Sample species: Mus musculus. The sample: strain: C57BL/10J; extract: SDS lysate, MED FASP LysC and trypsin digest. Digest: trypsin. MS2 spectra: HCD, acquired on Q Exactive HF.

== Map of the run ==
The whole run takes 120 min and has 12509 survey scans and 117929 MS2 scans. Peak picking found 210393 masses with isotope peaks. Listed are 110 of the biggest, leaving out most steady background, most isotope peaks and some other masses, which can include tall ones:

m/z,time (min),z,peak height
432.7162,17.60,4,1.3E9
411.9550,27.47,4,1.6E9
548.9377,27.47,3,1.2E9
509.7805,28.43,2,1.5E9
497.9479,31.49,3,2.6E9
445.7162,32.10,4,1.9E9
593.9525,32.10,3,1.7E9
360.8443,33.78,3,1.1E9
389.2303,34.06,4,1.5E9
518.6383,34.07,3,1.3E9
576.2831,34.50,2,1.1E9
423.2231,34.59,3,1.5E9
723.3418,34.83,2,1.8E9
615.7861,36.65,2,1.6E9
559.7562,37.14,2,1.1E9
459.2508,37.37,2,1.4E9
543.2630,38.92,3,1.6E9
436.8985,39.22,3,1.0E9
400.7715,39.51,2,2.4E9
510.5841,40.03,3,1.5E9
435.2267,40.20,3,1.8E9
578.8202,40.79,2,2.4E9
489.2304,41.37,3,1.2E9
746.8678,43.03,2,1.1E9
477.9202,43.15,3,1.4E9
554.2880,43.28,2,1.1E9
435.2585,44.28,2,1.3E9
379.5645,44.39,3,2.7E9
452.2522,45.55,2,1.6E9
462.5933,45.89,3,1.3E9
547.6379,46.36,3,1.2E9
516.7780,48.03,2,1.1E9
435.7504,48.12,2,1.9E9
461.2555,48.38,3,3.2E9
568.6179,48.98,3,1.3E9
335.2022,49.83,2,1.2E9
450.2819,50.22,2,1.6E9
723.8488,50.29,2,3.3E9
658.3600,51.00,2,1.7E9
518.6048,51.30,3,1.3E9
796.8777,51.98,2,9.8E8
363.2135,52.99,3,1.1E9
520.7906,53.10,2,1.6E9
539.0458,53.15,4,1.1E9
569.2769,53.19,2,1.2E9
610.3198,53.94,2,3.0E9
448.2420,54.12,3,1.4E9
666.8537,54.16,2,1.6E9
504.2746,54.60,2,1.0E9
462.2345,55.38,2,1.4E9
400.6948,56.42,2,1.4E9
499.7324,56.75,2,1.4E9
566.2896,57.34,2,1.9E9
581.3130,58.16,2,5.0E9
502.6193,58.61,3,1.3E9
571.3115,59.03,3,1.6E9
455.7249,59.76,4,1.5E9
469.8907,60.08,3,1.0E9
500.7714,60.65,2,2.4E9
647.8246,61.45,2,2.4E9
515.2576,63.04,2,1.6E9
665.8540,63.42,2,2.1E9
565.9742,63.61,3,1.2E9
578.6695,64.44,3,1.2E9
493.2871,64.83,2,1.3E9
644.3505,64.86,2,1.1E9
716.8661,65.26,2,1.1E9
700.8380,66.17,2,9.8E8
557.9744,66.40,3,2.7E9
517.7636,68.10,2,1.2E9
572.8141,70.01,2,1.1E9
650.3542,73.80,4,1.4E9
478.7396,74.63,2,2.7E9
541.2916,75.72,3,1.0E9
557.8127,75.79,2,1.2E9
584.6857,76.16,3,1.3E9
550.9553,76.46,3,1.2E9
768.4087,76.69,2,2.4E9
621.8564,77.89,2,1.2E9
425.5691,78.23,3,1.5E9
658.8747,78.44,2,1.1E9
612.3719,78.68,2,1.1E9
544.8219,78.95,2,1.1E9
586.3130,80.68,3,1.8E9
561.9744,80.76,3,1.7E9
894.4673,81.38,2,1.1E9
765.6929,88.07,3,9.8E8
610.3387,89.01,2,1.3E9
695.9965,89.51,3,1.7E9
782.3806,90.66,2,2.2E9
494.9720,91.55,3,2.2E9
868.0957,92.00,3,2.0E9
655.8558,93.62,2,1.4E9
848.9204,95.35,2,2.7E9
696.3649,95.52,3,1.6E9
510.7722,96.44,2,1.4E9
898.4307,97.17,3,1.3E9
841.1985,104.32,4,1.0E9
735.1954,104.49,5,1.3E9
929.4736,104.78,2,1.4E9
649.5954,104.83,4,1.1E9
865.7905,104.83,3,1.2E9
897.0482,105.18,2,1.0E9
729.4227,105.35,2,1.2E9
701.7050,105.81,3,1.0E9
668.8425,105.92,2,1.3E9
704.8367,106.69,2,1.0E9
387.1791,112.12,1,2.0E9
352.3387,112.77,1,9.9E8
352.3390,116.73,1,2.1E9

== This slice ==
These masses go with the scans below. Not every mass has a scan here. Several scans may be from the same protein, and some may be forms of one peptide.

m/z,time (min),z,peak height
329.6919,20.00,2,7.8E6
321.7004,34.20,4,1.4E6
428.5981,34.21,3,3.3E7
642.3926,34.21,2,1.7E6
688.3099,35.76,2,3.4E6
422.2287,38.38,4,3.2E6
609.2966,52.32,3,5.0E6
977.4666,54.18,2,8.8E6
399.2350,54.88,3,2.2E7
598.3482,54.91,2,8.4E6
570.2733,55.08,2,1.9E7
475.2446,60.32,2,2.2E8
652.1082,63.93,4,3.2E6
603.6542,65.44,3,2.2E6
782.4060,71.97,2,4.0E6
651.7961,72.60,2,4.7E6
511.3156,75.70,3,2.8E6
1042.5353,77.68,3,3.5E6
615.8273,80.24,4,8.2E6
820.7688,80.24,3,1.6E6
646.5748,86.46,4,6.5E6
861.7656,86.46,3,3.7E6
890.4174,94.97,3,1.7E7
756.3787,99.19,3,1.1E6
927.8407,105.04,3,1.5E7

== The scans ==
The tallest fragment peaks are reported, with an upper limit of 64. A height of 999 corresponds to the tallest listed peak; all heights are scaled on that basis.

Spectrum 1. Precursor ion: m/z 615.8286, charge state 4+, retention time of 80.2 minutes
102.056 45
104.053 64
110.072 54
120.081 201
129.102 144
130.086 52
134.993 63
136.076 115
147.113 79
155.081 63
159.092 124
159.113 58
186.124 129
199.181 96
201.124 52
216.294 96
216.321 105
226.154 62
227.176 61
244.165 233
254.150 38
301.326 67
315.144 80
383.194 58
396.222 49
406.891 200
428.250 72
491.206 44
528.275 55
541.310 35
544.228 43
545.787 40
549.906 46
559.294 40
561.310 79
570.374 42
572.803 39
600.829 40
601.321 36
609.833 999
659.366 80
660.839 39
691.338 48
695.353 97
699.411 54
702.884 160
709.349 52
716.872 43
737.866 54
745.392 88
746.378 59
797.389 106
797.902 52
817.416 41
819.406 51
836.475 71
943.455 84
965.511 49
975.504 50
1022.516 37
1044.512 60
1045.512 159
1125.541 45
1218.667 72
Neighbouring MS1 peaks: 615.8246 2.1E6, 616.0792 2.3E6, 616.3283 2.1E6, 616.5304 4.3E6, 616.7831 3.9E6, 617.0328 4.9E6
Ion assignments: y1 at 147.11; y2 at 244.17; y5 at 570.37; y6 at 699.41; y7 at 836.48; y8 at 965.51; y10 2+ at 561.31; y11 at 1218.67; y11 2+ at 609.83; y11 3+ at 406.89; y12 2+ at 659.37; y13 2+ at 702.88; b2 at 227.18; b4 at 541.31; b8 at 943.46; y1-H2O at 129.10; y1-NH3 at 130.09; y2-H2O at 226.15; y11-H2O 2+ at 600.83; y11-NH3 2+ at 601.32; a2 at 199.18; int PG at 155.08; int LS at 201.12; int VPG at 254.15; int WQ at 315.14; int PGVE at 383.19; Imm-E at 102.06; Imm-H at 110.07; Imm-W at 159.09
Top candidate: ILWQGTEDLSVPGVEHEARVPK
Confidence in the match: near certain
Lower-ranked matches: n/a
Protein: Retinal rod rhodopsin-sensitive cGMP 3',5'-cyclic phosphodiesterase subunit delta (Pde6d, O55057)

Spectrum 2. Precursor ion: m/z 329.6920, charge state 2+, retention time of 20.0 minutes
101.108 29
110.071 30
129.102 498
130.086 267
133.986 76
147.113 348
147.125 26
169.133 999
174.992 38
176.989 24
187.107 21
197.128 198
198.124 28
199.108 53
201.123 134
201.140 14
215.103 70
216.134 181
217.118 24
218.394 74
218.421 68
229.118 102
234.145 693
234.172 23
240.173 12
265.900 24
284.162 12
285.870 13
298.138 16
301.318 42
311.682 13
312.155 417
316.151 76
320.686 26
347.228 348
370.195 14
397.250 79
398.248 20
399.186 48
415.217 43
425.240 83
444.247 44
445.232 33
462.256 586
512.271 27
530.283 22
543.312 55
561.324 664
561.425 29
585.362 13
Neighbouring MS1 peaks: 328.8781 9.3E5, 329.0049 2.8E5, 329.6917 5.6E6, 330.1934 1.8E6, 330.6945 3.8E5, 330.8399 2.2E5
Ion assignments: no ion series assigned
Top candidate: not identified

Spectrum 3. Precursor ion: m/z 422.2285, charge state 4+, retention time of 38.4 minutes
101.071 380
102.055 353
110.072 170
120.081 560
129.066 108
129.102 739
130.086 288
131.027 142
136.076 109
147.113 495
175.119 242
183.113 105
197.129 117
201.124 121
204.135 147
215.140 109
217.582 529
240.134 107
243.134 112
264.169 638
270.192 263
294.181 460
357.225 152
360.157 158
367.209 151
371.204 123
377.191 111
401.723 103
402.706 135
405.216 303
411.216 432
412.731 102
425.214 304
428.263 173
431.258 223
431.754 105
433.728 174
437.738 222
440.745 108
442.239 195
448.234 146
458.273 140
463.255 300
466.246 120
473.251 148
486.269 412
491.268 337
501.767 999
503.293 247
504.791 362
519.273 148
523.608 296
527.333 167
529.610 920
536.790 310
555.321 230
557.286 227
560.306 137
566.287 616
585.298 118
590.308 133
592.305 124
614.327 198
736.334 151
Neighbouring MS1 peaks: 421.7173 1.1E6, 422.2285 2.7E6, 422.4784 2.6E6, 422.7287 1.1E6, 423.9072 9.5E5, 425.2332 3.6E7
Ion assignments: y1 at 175.12; y4 at 448.23; y5 at 519.27; y6 at 590.31; y8 2+ at 437.74; y9 2+ at 473.25; y10 2+ at 501.77; y11 2+ at 566.29; y14 3+ at 491.27; y15 3+ at 529.61; b3 at 371.20; b4 at 442.24; b5 at 555.32; y11-H2O 2+ at 557.29; b4-NH3 at 425.21; a5 at 527.33; Imm-Q at 101.07; Imm-E at 102.06
Top candidate: VDRAIEGAQRAAAMAR
Confidence in the match: near certain
Lower-ranked matches: n/a
Protein: Junctophilin-1 (Jph1, Q9ET80)

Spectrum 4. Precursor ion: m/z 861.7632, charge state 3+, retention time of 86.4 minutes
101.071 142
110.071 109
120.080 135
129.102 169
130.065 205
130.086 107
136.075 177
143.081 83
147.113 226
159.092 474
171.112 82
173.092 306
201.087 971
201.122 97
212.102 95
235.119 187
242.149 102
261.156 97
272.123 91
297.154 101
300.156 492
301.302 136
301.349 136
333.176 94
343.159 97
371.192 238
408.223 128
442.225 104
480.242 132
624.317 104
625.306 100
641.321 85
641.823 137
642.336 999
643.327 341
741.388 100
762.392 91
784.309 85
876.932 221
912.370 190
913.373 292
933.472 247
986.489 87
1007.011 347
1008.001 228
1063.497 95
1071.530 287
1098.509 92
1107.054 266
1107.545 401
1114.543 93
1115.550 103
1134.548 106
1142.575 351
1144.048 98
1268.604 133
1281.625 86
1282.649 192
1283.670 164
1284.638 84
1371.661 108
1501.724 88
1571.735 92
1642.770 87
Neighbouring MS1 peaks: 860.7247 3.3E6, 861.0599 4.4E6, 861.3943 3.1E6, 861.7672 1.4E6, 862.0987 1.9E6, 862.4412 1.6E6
Ion assignments: y1 at 147.11; y2 at 261.16; y3 at 408.22; y5 at 642.34; y11 at 1268.60; y13 2+ at 762.39; y15 2+ at 876.93; y16 2+ at 933.47; y17 2+ at 1007.01; y18 2+ at 1071.53; y19 2+ at 1107.05; y20 2+ at 1142.58; b2 at 201.09; b3 at 300.16; b4 at 371.19; b5 at 442.23; y1-H2O at 129.10; y1-NH3 at 130.09; y5-NH3 at 625.31; a2 at 173.09; int AA at 143.08; int VA at 171.11; int PN at 212.10; int PH at 235.12; int VAA at 242.15; int AAE at 272.12; int LND at 343.16; Imm-H at 110.07; Imm-F at 120.08
Top candidate: AEVAAEFLNDRVPNCNVVPHFNK
Confidence in the match: near certain
Lower-ranked matches: n/a
Protein: NEDD8-activating enzyme E1 catalytic subunit (Uba3, Q8C878)
Probably co-isolated: DHEDSSLQWSNPAQQTLYFGEK (3+, m/z 860.72): y3 at 333.18; y4 at 480.24; b7 at 784.31; b8 at 912.37

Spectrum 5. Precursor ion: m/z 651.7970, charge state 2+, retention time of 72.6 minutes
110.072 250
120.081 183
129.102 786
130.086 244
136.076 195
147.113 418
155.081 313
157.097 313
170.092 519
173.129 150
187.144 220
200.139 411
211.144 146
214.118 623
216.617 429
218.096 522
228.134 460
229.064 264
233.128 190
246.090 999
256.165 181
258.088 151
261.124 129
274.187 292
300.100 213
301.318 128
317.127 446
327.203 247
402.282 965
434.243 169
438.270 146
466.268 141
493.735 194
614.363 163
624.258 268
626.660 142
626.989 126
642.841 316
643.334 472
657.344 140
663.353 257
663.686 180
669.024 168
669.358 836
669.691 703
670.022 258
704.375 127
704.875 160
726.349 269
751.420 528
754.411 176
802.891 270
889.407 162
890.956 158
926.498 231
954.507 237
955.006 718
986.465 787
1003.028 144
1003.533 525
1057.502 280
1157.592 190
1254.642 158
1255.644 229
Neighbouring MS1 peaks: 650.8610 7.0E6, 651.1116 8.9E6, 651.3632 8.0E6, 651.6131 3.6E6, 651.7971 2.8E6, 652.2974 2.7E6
Ion assignments: y1 at 147.11; y4 at 434.24; y6 at 726.35; y7 at 889.41; y8 at 986.47; y8 2+ at 493.74; y9 at 1057.50; b2 at 246.09; b3 at 317.13; y1-H2O at 129.10; y1-NH3 at 130.09; b2-NH3 at 229.06; b3-NH3 at 300.10; a2 at 218.10; Imm-Y at 136.08
Top candidate: NMAPYYEALCK
Confidence in the match: near certain
Lower-ranked matches: n/a
Protein: 26S proteasome non-ATPase regulatory subunit 6 (Psmd6, Q99JI4)

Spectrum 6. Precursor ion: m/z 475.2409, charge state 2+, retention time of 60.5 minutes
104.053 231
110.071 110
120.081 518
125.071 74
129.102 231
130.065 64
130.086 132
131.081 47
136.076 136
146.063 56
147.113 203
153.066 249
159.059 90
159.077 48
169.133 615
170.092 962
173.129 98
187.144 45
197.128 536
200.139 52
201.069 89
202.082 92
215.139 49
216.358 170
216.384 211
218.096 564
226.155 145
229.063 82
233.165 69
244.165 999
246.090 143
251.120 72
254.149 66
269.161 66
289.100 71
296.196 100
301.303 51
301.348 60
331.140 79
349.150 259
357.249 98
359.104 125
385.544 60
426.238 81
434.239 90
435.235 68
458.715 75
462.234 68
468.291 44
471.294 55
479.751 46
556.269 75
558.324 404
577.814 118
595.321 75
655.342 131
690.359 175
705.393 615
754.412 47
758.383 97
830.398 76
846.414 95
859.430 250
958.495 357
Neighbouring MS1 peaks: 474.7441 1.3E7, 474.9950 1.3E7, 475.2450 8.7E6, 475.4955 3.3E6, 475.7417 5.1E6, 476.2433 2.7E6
Ion assignments: no ion series assigned
Top candidate: no reliable match

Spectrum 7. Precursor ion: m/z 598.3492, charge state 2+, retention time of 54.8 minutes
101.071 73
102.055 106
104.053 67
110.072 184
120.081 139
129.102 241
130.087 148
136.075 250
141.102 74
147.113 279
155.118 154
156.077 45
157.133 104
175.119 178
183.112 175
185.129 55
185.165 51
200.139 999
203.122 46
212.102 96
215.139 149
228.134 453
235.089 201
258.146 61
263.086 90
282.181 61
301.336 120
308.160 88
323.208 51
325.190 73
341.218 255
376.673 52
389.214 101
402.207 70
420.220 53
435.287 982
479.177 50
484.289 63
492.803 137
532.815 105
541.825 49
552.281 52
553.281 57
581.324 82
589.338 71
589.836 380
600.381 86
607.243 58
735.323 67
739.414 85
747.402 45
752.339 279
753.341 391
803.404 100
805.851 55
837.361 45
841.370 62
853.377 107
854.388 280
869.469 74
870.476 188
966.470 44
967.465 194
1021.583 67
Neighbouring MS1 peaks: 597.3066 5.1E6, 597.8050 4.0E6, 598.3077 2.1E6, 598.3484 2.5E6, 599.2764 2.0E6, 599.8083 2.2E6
Ion assignments: y1 at 175.12; y5 at 600.38; y7 2+ at 435.29; y8 2+ at 492.80; b2 at 212.10; b9 at 1021.58; y8-NH3 2+ at 484.29; y9-NH3 2+ at 532.82; p-H2O 2+ at 589.34; p-NH3 2+ at 589.84; Imm-Q at 101.07
Top candidate: NPDLRIAQLR
Confidence in the match: very likely
Lower-ranked matches: n/a
Protein: 26S proteasome non-ATPase regulatory subunit 6 (Psmd6, Q99JI4)

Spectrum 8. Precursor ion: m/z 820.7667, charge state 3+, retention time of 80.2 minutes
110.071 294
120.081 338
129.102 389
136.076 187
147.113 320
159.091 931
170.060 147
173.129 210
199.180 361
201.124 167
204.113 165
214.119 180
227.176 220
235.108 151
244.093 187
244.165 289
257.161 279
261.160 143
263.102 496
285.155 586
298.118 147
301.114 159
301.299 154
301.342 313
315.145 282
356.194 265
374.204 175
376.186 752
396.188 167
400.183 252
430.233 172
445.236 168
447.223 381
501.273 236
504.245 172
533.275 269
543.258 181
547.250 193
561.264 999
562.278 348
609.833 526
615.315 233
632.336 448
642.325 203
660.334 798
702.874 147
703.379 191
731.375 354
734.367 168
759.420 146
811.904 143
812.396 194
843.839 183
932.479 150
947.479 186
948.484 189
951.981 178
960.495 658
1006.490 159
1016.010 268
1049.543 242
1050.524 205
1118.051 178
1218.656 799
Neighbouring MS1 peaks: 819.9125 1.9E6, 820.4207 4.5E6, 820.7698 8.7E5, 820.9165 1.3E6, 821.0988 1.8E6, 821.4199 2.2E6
The same neutral mass as scan 1, in a different charge state and at about the same time. Recurring here: scan 1's b2, y1, y2, y11, y11 2+ and y13 2+.
Ion assignments: y1 at 147.11; y2 at 244.17; y11 at 1218.66; y11 2+ at 609.83; y13 2+ at 702.87; y14 2+ at 759.42; y18 2+ at 960.50; b2 at 227.18; y1-H2O at 129.10; y8-NH3 at 948.48; y18-NH3 2+ at 951.98; y19-NH3 2+ at 1016.01; b19-H2O 2+ at 1050.52; a2 at 199.18; Imm-H at 110.07; Imm-W at 159.09; y13 2+ iso1 at 703.38
Top candidate: ILWQGTEDLSVPGVEHEARVPK
Confidence in the match: very likely
Lower-ranked matches: n/a
Protein: Retinal rod rhodopsin-sensitive cGMP 3',5'-cyclic phosphodiesterase subunit delta (Pde6d, O55057)

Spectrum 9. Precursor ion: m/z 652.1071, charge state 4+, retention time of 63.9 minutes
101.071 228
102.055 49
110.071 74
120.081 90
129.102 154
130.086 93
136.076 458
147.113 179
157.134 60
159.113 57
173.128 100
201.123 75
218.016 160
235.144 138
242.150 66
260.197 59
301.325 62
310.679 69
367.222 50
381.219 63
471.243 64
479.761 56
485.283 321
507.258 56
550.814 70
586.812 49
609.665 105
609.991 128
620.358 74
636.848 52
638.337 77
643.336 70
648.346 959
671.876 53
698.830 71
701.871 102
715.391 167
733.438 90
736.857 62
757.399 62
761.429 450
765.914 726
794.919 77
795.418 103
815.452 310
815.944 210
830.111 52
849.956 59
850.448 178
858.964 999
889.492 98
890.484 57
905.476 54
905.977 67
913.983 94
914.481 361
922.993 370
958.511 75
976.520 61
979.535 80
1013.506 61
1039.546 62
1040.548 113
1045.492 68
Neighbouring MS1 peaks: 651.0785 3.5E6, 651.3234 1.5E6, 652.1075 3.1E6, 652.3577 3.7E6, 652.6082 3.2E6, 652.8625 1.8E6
Ion assignments: y1 at 147.11; y9 2+ at 550.81; y11 2+ at 671.88; y12 2+ at 715.39; y13 2+ at 765.91; y14 2+ at 815.45; y15 2+ at 858.96; y16 2+ at 922.99; y17 2+ at 979.54; b4 at 485.28; b5 at 648.35; b6 at 761.43; b6 2+ at 381.22; b7 at 889.49; b8 at 976.52; y1-H2O at 129.10; y1-NH3 at 130.09; y13-NH3 2+ at 757.40; y15-H2O 2+ at 849.96; y15-NH3 2+ at 850.45; y16-H2O 2+ at 913.98; y16-NH3 2+ at 914.48; b8-H2O at 958.51; b8-H2O 2+ at 479.76; a6 at 733.44; int VT-CO at 173.13; int VT at 201.12; int LQ at 242.15; Imm-Q at 101.07; Imm-E at 102.06; Imm-Y at 136.08
Top candidate: NRTLYLQSVTSIEERTRPNLSK
Confidence in the match: very likely
Lower-ranked matches: n/a
Protein: NEDD8-activating enzyme E1 catalytic subunit (Uba3, Q8C878)

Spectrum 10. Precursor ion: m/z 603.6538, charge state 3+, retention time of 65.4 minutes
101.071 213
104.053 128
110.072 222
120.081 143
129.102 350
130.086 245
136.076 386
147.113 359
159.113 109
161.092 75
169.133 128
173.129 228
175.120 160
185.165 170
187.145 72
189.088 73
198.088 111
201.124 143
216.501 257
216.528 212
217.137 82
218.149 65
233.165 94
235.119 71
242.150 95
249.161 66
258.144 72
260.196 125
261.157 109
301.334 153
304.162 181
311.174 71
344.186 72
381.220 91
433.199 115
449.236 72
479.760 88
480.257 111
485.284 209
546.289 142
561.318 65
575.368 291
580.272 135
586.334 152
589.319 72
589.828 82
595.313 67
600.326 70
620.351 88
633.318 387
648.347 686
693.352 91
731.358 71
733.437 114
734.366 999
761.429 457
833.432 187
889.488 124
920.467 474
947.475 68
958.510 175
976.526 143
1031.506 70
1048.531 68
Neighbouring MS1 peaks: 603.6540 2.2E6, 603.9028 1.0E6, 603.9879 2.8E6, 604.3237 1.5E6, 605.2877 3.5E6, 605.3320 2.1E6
Relative to scan 9, the neutral mass is about 796.46 Da lighter. The peaks in common include scan 9's b4, b5, b6, b6 2+, b7 and b8.
Ion assignments: y1 at 175.12; y2 at 304.16; y3 at 433.20; y4 at 546.29; y5 at 633.32; y6 at 734.37; y7 at 833.43; y8 at 920.47; y9 at 1048.53; b4 at 485.28; b5 at 648.35; b6 at 761.43; b6 2+ at 381.22; b7 at 889.49; b8 at 976.53; y9-NH3 at 1031.51; b8-H2O at 958.51; b8-H2O 2+ at 479.76; b8-NH3 2+ at 480.26; a5 at 620.35; a6 at 733.44; int TS-CO at 161.09; int VT-CO at 173.13; int TS at 189.09; int VT at 201.12; int LQ at 242.15; Imm-Q at 101.07; Imm-Y at 136.08
Top candidate: NRTLYLQSVTSIEER
Confidence in the match: near certain
Lower-ranked matches: n/a
Protein: NEDD8-activating enzyme E1 catalytic subunit (Uba3, Q8C878)

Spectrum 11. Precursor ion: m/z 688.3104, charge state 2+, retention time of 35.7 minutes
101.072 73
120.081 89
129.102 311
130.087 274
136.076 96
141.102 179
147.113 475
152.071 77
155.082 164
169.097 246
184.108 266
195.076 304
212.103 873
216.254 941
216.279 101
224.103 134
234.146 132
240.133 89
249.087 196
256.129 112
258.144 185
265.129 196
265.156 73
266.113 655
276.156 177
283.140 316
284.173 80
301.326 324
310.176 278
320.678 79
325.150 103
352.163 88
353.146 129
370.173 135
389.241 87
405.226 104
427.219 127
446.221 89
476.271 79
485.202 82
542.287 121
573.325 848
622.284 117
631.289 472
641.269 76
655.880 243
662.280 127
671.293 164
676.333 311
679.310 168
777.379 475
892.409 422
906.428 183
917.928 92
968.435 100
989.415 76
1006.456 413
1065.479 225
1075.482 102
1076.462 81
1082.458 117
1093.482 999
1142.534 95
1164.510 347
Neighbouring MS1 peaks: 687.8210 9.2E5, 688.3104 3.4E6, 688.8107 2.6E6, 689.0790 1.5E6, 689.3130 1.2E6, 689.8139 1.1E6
Ion assignments: y1 at 147.11; y2 at 276.16; y3 at 389.24; y4 at 476.27; y5 at 573.33; y6 at 676.33; y7 at 777.38; y8 at 892.41; y9 at 1006.46; y10 at 1093.48; y11 at 1164.51; y12 2+ at 631.29; b2 at 212.10; b3 at 283.14; b4 at 370.17; y1-H2O at 129.10; y1-NH3 at 130.09; y2-H2O at 258.14; y9-NH3 at 989.42; y10-H2O at 1075.48; y10-NH3 at 1076.46; y12-H2O 2+ at 622.28; b2-NH3 at 195.08; b3-H2O at 265.13; b3-NH3 at 266.11; b4-H2O at 352.16; b4-NH3 at 353.15; b11-H2O at 1082.46; a2 at 184.11; p-H2O 2+ at 679.31; int PA-CO at 141.10; int PA at 169.10; int PAS at 256.13; int PSLE at 427.22; int PASND at 485.20
Top candidate: NPASNDTCPSLEK
Confidence in the match: near certain
Lower-ranked matches: n/a
Protein: Junctophilin-1 (Jph1, Q9ET80)

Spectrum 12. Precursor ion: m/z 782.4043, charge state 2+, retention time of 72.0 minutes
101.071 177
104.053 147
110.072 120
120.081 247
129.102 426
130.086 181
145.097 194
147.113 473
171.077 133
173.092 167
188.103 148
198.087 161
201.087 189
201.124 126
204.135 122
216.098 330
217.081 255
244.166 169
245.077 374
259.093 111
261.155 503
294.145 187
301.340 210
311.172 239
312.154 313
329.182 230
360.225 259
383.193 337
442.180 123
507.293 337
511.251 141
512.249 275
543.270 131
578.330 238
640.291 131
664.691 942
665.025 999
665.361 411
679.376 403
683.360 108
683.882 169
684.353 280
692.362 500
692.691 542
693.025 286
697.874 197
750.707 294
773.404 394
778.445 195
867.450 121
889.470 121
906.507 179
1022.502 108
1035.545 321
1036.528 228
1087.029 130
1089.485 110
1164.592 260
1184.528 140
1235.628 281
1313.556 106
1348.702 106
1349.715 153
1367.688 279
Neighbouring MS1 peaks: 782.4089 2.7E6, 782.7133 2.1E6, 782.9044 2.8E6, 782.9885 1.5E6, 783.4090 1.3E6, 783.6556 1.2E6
Ion assignments: y1 at 147.11; y2 at 261.16; y3 at 360.23; y4 at 507.29; y5 at 578.33; y6 at 679.38; y7 at 778.45; y8 at 906.51; y9 at 1035.55; y10 at 1164.59; y11 at 1235.63; y12 at 1348.70; b2 at 216.10; b3 at 329.18; y1-H2O at 129.10; y1-NH3 at 130.09; y8-NH3 at 889.47; b2-H2O at 198.09; b3-H2O at 311.17; b3-NH3 at 312.15; b4-NH3 at 383.19; b5-H2O at 511.25; b6-H2O at 640.29; a1 at 101.07; a2 at 188.10; p-H2O 2+ at 773.40; int TA-CO at 145.10; int TA at 173.09; int AE at 201.09; int SL at 201.12; int EE at 259.09; Imm-F at 120.08; y12 iso1 at 1349.72
Top candidate: QSLAEEQVTAFVNK
Confidence in the match: near certain
Lower-ranked matches: n/a
Protein: Junctophilin-1 (Jph1, Q9ET80)

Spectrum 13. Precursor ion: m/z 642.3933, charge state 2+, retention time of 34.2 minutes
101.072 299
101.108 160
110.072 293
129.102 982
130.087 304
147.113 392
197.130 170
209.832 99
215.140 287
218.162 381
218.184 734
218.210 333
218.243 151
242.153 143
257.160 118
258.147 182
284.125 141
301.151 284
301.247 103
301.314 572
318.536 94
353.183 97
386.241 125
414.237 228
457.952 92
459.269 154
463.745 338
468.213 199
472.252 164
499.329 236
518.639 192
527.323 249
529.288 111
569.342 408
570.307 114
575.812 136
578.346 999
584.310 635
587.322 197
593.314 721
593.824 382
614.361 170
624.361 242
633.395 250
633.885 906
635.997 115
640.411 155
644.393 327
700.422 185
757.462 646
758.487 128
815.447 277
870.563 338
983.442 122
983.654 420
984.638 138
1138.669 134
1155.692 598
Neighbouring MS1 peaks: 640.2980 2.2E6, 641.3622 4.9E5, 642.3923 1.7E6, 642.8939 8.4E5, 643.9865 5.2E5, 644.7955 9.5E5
Ion assignments: y1 at 147.11; y5 at 644.39; y6 at 757.46; y7 at 870.56; y8 at 983.65; y10 at 1155.69; y10 2+ at 578.35; b3 at 301.15; b4 at 414.24; b5 at 527.32; b6 at 640.41; b10 2+ at 569.34; y1-H2O at 129.10; y1-NH3 at 130.09; y2-H2O at 257.16; y2-NH3 at 258.15; y10-NH3 at 1138.67; b3-NH3 at 284.13; a1 at 101.11; a4 at 386.24; a5 at 499.33; p-H2O 2+ at 633.40; p-NH3 2+ at 633.89; Imm-Q at 101.07
Top candidate: KGDLLLNRVQK
Confidence in the match: near certain
Lower-ranked matches: n/a
Protein: 26S proteasome non-ATPase regulatory subunit 6 (Psmd6, Q99JI4)

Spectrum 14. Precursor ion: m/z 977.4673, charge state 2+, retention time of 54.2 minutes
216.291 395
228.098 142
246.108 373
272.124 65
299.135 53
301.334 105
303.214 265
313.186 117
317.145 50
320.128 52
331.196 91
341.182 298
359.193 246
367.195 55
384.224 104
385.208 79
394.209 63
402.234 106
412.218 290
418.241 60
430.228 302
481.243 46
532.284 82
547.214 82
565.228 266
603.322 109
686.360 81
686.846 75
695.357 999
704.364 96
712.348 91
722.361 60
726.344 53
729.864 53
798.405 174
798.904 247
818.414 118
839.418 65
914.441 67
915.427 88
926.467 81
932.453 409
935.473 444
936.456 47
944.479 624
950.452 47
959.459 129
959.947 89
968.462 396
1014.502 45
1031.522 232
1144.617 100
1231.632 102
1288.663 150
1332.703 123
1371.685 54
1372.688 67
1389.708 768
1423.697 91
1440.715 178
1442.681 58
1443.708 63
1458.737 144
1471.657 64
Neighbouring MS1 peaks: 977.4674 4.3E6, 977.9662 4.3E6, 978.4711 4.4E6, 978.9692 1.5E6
Ion assignments: no ion series assigned
Top candidate: unidentified

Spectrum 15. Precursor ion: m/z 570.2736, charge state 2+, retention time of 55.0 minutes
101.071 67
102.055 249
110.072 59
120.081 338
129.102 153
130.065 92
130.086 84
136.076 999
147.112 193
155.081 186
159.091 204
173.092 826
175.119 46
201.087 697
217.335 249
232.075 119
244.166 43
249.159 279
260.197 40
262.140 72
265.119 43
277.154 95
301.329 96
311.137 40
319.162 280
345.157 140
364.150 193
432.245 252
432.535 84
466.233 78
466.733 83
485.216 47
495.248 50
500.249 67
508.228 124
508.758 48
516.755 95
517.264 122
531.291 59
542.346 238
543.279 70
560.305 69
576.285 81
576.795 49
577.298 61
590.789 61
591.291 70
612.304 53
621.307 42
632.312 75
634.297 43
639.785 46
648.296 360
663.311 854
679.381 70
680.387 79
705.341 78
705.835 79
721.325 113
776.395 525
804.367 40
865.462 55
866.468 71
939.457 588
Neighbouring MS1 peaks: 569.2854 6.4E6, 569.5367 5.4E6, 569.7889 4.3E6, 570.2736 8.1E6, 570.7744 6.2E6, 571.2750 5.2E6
Ion assignments: y1 at 147.11; y2 at 262.14; y3 at 319.16; y4 at 432.25; y5 at 560.31; y6 at 663.31; y7 at 776.40; y8 at 939.46; b2 at 201.09; b3 at 364.15; y1-H2O at 129.10; y1-NH3 at 130.09; y5-NH3 at 543.28; a2 at 173.09; int CQ at 232.08; int YL-CO at 249.16; int YL at 277.15; int LCQ at 345.16; Imm-Q at 101.07; Imm-E at 102.06; Imm-Y at 136.08
Top candidate: AEYLCQIGDK
Confidence in the match: near certain
Lower-ranked matches: n/a
Protein: 26S proteasome non-ATPase regulatory subunit 6 (Psmd6, Q99JI4)

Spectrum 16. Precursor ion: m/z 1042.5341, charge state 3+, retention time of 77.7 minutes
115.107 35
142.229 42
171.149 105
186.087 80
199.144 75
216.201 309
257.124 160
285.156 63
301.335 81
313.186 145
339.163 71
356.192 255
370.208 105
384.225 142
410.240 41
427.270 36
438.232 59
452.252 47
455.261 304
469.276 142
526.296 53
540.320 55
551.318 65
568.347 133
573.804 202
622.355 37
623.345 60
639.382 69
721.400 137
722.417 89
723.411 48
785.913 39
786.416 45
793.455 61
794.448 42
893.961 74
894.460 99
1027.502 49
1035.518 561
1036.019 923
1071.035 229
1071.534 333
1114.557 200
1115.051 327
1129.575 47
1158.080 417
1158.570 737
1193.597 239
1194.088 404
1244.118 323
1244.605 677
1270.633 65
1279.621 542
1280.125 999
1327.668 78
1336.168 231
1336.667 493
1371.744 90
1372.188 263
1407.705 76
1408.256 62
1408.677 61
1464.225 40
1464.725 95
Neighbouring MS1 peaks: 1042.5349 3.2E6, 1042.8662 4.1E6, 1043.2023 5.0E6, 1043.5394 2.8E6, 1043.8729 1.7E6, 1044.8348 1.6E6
Ion assignments: y17 2+ at 893.96; b2 at 186.09; b4 at 356.19; b5 at 469.28; b4-NH3 at 339.16; b5-NH3 at 452.25; y17 2+ iso1 at 894.46
Top candidate: GQGILDPM[Oxidation]AQKPSRFASSSSVQQIPASHGK
Confidence in the match: toss-up
Lower-ranked matches: n/a

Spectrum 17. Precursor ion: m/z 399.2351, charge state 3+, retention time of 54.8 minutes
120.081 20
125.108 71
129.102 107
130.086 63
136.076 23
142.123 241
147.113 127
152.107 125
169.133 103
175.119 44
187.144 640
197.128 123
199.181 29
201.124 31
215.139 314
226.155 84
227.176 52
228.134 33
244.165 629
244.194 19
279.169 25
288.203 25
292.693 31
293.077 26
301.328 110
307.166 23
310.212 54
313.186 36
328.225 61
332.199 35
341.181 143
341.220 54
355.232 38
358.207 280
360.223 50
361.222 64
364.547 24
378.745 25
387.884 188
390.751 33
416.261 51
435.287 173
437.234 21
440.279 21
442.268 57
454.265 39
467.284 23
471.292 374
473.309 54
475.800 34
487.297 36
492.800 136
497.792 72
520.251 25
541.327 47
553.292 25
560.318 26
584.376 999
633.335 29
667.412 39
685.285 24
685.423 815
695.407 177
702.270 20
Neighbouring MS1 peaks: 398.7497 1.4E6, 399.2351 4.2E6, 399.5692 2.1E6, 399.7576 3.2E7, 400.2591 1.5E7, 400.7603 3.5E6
Same neutral mass as scan 7, at another charge and at about the same time. Shared peaks include scan 7's y1, y7 2+ and y8 2+.
Ion assignments: y1 at 175.12; y2 at 288.20; y3 at 416.26; y4 at 487.30; y6 2+ at 378.75; y7 2+ at 435.29; y8 2+ at 492.80; y9 2+ at 541.33; y9 3+ at 361.22
Top candidate: NPDLRIAQLR
Confidence in the match: very likely
Lower-ranked matches: n/a
Protein: 26S proteasome non-ATPase regulatory subunit 6 (Psmd6, Q99JI4)

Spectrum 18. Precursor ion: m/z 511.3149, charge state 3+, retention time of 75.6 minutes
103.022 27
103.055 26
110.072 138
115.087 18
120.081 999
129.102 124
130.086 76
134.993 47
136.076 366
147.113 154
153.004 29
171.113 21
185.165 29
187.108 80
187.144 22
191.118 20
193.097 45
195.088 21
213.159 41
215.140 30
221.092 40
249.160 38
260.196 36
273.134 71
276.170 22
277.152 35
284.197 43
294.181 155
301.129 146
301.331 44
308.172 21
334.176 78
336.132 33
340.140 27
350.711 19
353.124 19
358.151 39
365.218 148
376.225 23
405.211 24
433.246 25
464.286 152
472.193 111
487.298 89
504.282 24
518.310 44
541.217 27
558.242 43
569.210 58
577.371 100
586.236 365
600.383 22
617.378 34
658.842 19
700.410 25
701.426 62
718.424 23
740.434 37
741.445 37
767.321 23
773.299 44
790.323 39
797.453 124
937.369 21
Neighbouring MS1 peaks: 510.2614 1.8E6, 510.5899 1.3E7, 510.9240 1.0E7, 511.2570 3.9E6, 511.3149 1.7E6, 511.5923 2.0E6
Ion assignments: y1 at 147.11; y4 at 487.30; y5 at 600.38; y6 at 701.43; b2 at 195.09; b3 at 308.17; b5 at 518.31; b6 at 617.38; b7 at 718.42; y1-H2O at 129.10; y1-NH3 at 130.09; b7-H2O at 700.41; b7-H2O 2+ at 350.71; Imm-H at 110.07
Top candidate: HGLPLVTLTLPSRK
Confidence in the match: very likely
Lower-ranked matches: n/a
Protein: Calcium uniporter regulatory subunit MCUb, mitochondrial (Mcub, Q810S1)

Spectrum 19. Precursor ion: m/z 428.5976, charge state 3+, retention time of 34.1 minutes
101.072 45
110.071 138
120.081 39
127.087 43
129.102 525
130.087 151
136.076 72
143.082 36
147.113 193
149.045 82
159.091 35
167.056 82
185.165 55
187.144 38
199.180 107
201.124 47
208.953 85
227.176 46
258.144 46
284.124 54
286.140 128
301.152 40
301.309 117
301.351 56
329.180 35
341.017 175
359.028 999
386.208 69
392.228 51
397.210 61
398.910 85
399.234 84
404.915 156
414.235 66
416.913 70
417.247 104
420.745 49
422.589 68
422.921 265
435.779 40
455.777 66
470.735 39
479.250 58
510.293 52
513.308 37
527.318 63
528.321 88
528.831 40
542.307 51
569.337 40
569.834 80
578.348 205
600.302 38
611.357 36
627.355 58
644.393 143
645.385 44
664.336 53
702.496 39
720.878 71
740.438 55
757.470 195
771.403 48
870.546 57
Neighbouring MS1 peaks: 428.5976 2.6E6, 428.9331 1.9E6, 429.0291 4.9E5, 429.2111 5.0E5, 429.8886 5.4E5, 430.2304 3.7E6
The same neutral mass as scan 13, at another charge and at about the same time. The peaks in common include that scan's b4, b5, b10 2+, y1, y5, y6, y7 and y10 2+.
Ion assignments: y1 at 147.11; y5 at 644.39; y6 at 757.47; y7 at 870.55; y7 2+ at 435.78; y10 2+ at 578.35; b3 at 301.15; b4 at 414.24; b5 at 527.32; b8 2+ at 455.78; b10 2+ at 569.34; y1-H2O at 129.10; y1-NH3 at 130.09; y2-NH3 at 258.14; y4-NH3 at 513.31; y5-NH3 at 627.36; y6-NH3 at 740.44; y10-NH3 2+ at 569.83; b3-NH3 at 284.12; b4-NH3 at 397.21; b5-NH3 at 510.29; p-H2O 3+ at 422.59; p-NH3 3+ at 422.92; int GDL at 286.14; Imm-Q at 101.07
Top candidate: KGDLLLNRVQK
Confidence in the match: near certain
Lower-ranked matches: n/a
Protein: 26S proteasome non-ATPase regulatory subunit 6 (Psmd6, Q99JI4)

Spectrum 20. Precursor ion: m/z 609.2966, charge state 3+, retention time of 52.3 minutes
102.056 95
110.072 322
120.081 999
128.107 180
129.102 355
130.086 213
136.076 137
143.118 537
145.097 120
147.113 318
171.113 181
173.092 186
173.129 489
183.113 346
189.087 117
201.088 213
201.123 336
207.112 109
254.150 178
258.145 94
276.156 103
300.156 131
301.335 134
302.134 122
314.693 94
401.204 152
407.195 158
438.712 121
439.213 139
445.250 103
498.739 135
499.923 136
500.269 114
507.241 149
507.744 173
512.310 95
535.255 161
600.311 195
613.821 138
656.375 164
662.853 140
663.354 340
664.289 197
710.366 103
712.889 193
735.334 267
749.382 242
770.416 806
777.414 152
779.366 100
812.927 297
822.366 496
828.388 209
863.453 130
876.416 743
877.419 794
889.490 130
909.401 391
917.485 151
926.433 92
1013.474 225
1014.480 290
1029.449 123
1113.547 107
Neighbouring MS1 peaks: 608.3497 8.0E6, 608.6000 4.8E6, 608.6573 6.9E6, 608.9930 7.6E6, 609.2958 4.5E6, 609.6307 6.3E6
Ion assignments: y1 at 147.11; y2 at 276.16; y3 at 407.20; y4 at 535.26; y6 at 735.33; y7 at 822.37; y8 at 909.40; y14 2+ at 828.39; b2 at 171.11; b3 at 258.15; b6 at 656.38; b7 at 770.42; b8 at 917.49; y1-H2O at 129.10; y1-NH3 at 130.09; a2 at 143.12; a8 at 889.49; Imm-E at 102.06; Imm-F at 120.08
Top candidate: AVSRELNFSSAEQMEK
Confidence in the match: near certain
Lower-ranked matches: n/a
Protein: Retinal rod rhodopsin-sensitive cGMP 3',5'-cyclic phosphodiesterase subunit delta (Pde6d, O55057)

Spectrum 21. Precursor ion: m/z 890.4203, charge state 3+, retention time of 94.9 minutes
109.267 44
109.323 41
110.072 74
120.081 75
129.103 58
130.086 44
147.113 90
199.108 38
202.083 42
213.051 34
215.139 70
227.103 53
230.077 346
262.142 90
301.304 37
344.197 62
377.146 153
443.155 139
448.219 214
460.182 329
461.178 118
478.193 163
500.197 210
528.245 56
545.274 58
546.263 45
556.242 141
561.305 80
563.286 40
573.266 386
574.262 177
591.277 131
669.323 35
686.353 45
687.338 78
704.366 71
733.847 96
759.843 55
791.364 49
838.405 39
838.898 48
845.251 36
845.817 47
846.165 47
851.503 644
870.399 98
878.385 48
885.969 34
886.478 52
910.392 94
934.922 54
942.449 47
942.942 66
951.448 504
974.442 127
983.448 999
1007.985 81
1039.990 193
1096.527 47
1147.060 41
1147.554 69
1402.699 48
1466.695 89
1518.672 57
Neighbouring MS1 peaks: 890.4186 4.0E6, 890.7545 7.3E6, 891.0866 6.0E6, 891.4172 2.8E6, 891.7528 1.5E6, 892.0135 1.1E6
Ion assignments: no ion series assigned
Top candidate: none found

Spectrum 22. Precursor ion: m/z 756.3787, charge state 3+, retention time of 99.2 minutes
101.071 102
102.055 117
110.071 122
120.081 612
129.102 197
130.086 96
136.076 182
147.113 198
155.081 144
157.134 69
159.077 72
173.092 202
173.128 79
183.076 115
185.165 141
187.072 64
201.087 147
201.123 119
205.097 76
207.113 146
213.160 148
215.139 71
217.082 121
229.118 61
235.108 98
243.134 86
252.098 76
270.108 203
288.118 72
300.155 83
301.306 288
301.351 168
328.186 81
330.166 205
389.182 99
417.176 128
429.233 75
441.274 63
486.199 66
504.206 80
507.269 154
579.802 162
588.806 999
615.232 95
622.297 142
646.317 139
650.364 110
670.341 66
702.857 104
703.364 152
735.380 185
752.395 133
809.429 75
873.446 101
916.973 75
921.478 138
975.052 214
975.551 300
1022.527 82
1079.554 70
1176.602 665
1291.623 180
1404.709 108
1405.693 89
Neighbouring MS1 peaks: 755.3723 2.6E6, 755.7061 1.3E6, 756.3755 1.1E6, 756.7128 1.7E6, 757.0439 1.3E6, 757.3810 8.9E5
Ion assignments: y1 at 147.11; y4 at 507.27; y5 at 622.30; y6 at 735.38; y8 at 921.48; y9 at 1022.53; y10 at 1079.55; y11 at 1176.60; y11 2+ at 588.81; y12 at 1291.62; y12 2+ at 646.32; y13 at 1404.71; y13 2+ at 702.86; y14 2+ at 752.40; y17 2+ at 916.97; b2 at 201.09; b3 at 288.12; y1-H2O at 129.10; y1-NH3 at 130.09; y11-H2O 2+ at 579.80; b2-H2O at 183.08; b3-H2O at 270.11; b4-H2O at 417.18; b5-H2O at 504.21; a1 at 102.06; a2 at 173.09; int PG at 155.08; int AS at 159.08; int LV-CO at 185.17; int LD-CO at 201.12; int SF-CO at 207.11; int LV at 213.16; int EL-CO at 215.14; int SE at 217.08; int LD at 229.12; int SF at 235.11; int EL at 243.13; int VLD at 328.19; int SEL at 330.17; int SELV at 429.23; Imm-F at 120.08; y13 2+ iso1 at 703.36
Top candidate: EASFSELVLDPGTSVIDTCRK
Confidence in the match: near certain
Lower-ranked matches: n/a
Protein: Tyrosine--tRNA ligase, mitochondrial (Yars2, Q8BYL4)

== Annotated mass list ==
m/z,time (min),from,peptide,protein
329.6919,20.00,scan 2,unassigned,-
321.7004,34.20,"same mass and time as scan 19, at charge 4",KGDLLLNRVQK,Psmd6
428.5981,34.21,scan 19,KGDLLLNRVQK,Psmd6
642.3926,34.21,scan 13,KGDLLLNRVQK,Psmd6
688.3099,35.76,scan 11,NPASNDTCPSLEK,Jph1
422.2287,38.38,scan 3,VDRAIEGAQRAAAMAR,Jph1
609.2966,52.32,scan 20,AVSRELNFSSAEQMEK,Pde6d
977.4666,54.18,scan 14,unassigned,-
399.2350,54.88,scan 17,NPDLRIAQLR,Psmd6
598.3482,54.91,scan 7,NPDLRIAQLR,Psmd6
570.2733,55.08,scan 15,AEYLCQIGDK,Psmd6
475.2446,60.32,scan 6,unassigned,-
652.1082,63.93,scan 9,NRTLYLQSVTSIEERTRPNLSK,Uba3
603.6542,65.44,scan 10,NRTLYLQSVTSIEER,Uba3
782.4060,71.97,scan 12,QSLAEEQVTAFVNK,Jph1
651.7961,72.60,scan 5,NMAPYYEALCK,Psmd6
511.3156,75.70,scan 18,HGLPLVTLTLPSRK,Mcub
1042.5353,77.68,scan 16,GQGILDPM[Oxidation]AQKPSRFASSSSVQQIPASHGK (uncertain),-
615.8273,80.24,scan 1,ILWQGTEDLSVPGVEHEARVPK,Pde6d
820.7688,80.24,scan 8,ILWQGTEDLSVPGVEHEARVPK,Pde6d
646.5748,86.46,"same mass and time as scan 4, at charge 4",AEVAAEFLNDRVPNCNVVPHFNK,Uba3
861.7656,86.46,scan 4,AEVAAEFLNDRVPNCNVVPHFNK,Uba3
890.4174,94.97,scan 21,unassigned,-
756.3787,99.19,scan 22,EASFSELVLDPGTSVIDTCRK,Yars2
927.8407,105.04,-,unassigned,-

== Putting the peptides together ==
- Scans 1, 8 and 20: 2 peptides of Retinal rod rhodopsin-sensitive cGMP 3',5'-cyclic phosphodiesterase subunit delta (Pde6d, O55057). These scans cover residues 30-51 and 58-73 of its 150 residues.
- Scans 3, 11 and 12: 3 peptides of Junctophilin-1 (Jph1, Q9ET80). These scans cover residues 356-371, 500-513 and 618-630 of its 660 residues.
- Scans 4, 9 and 10: 3 peptides of NEDD8-activating enzyme E1 catalytic subunit (Uba3, Q8C878). These scans cover residues 125-147 and 410-431 of its 462 residues.
- Scans 5, 7, 13, 15, 17 and 19: 4 peptides of 26S proteasome non-ATPase regulatory subunit 6 (Psmd6, Q99JI4). These scans cover residues 14-23, 49-59, 108-117 and 372-382 of its 389 residues.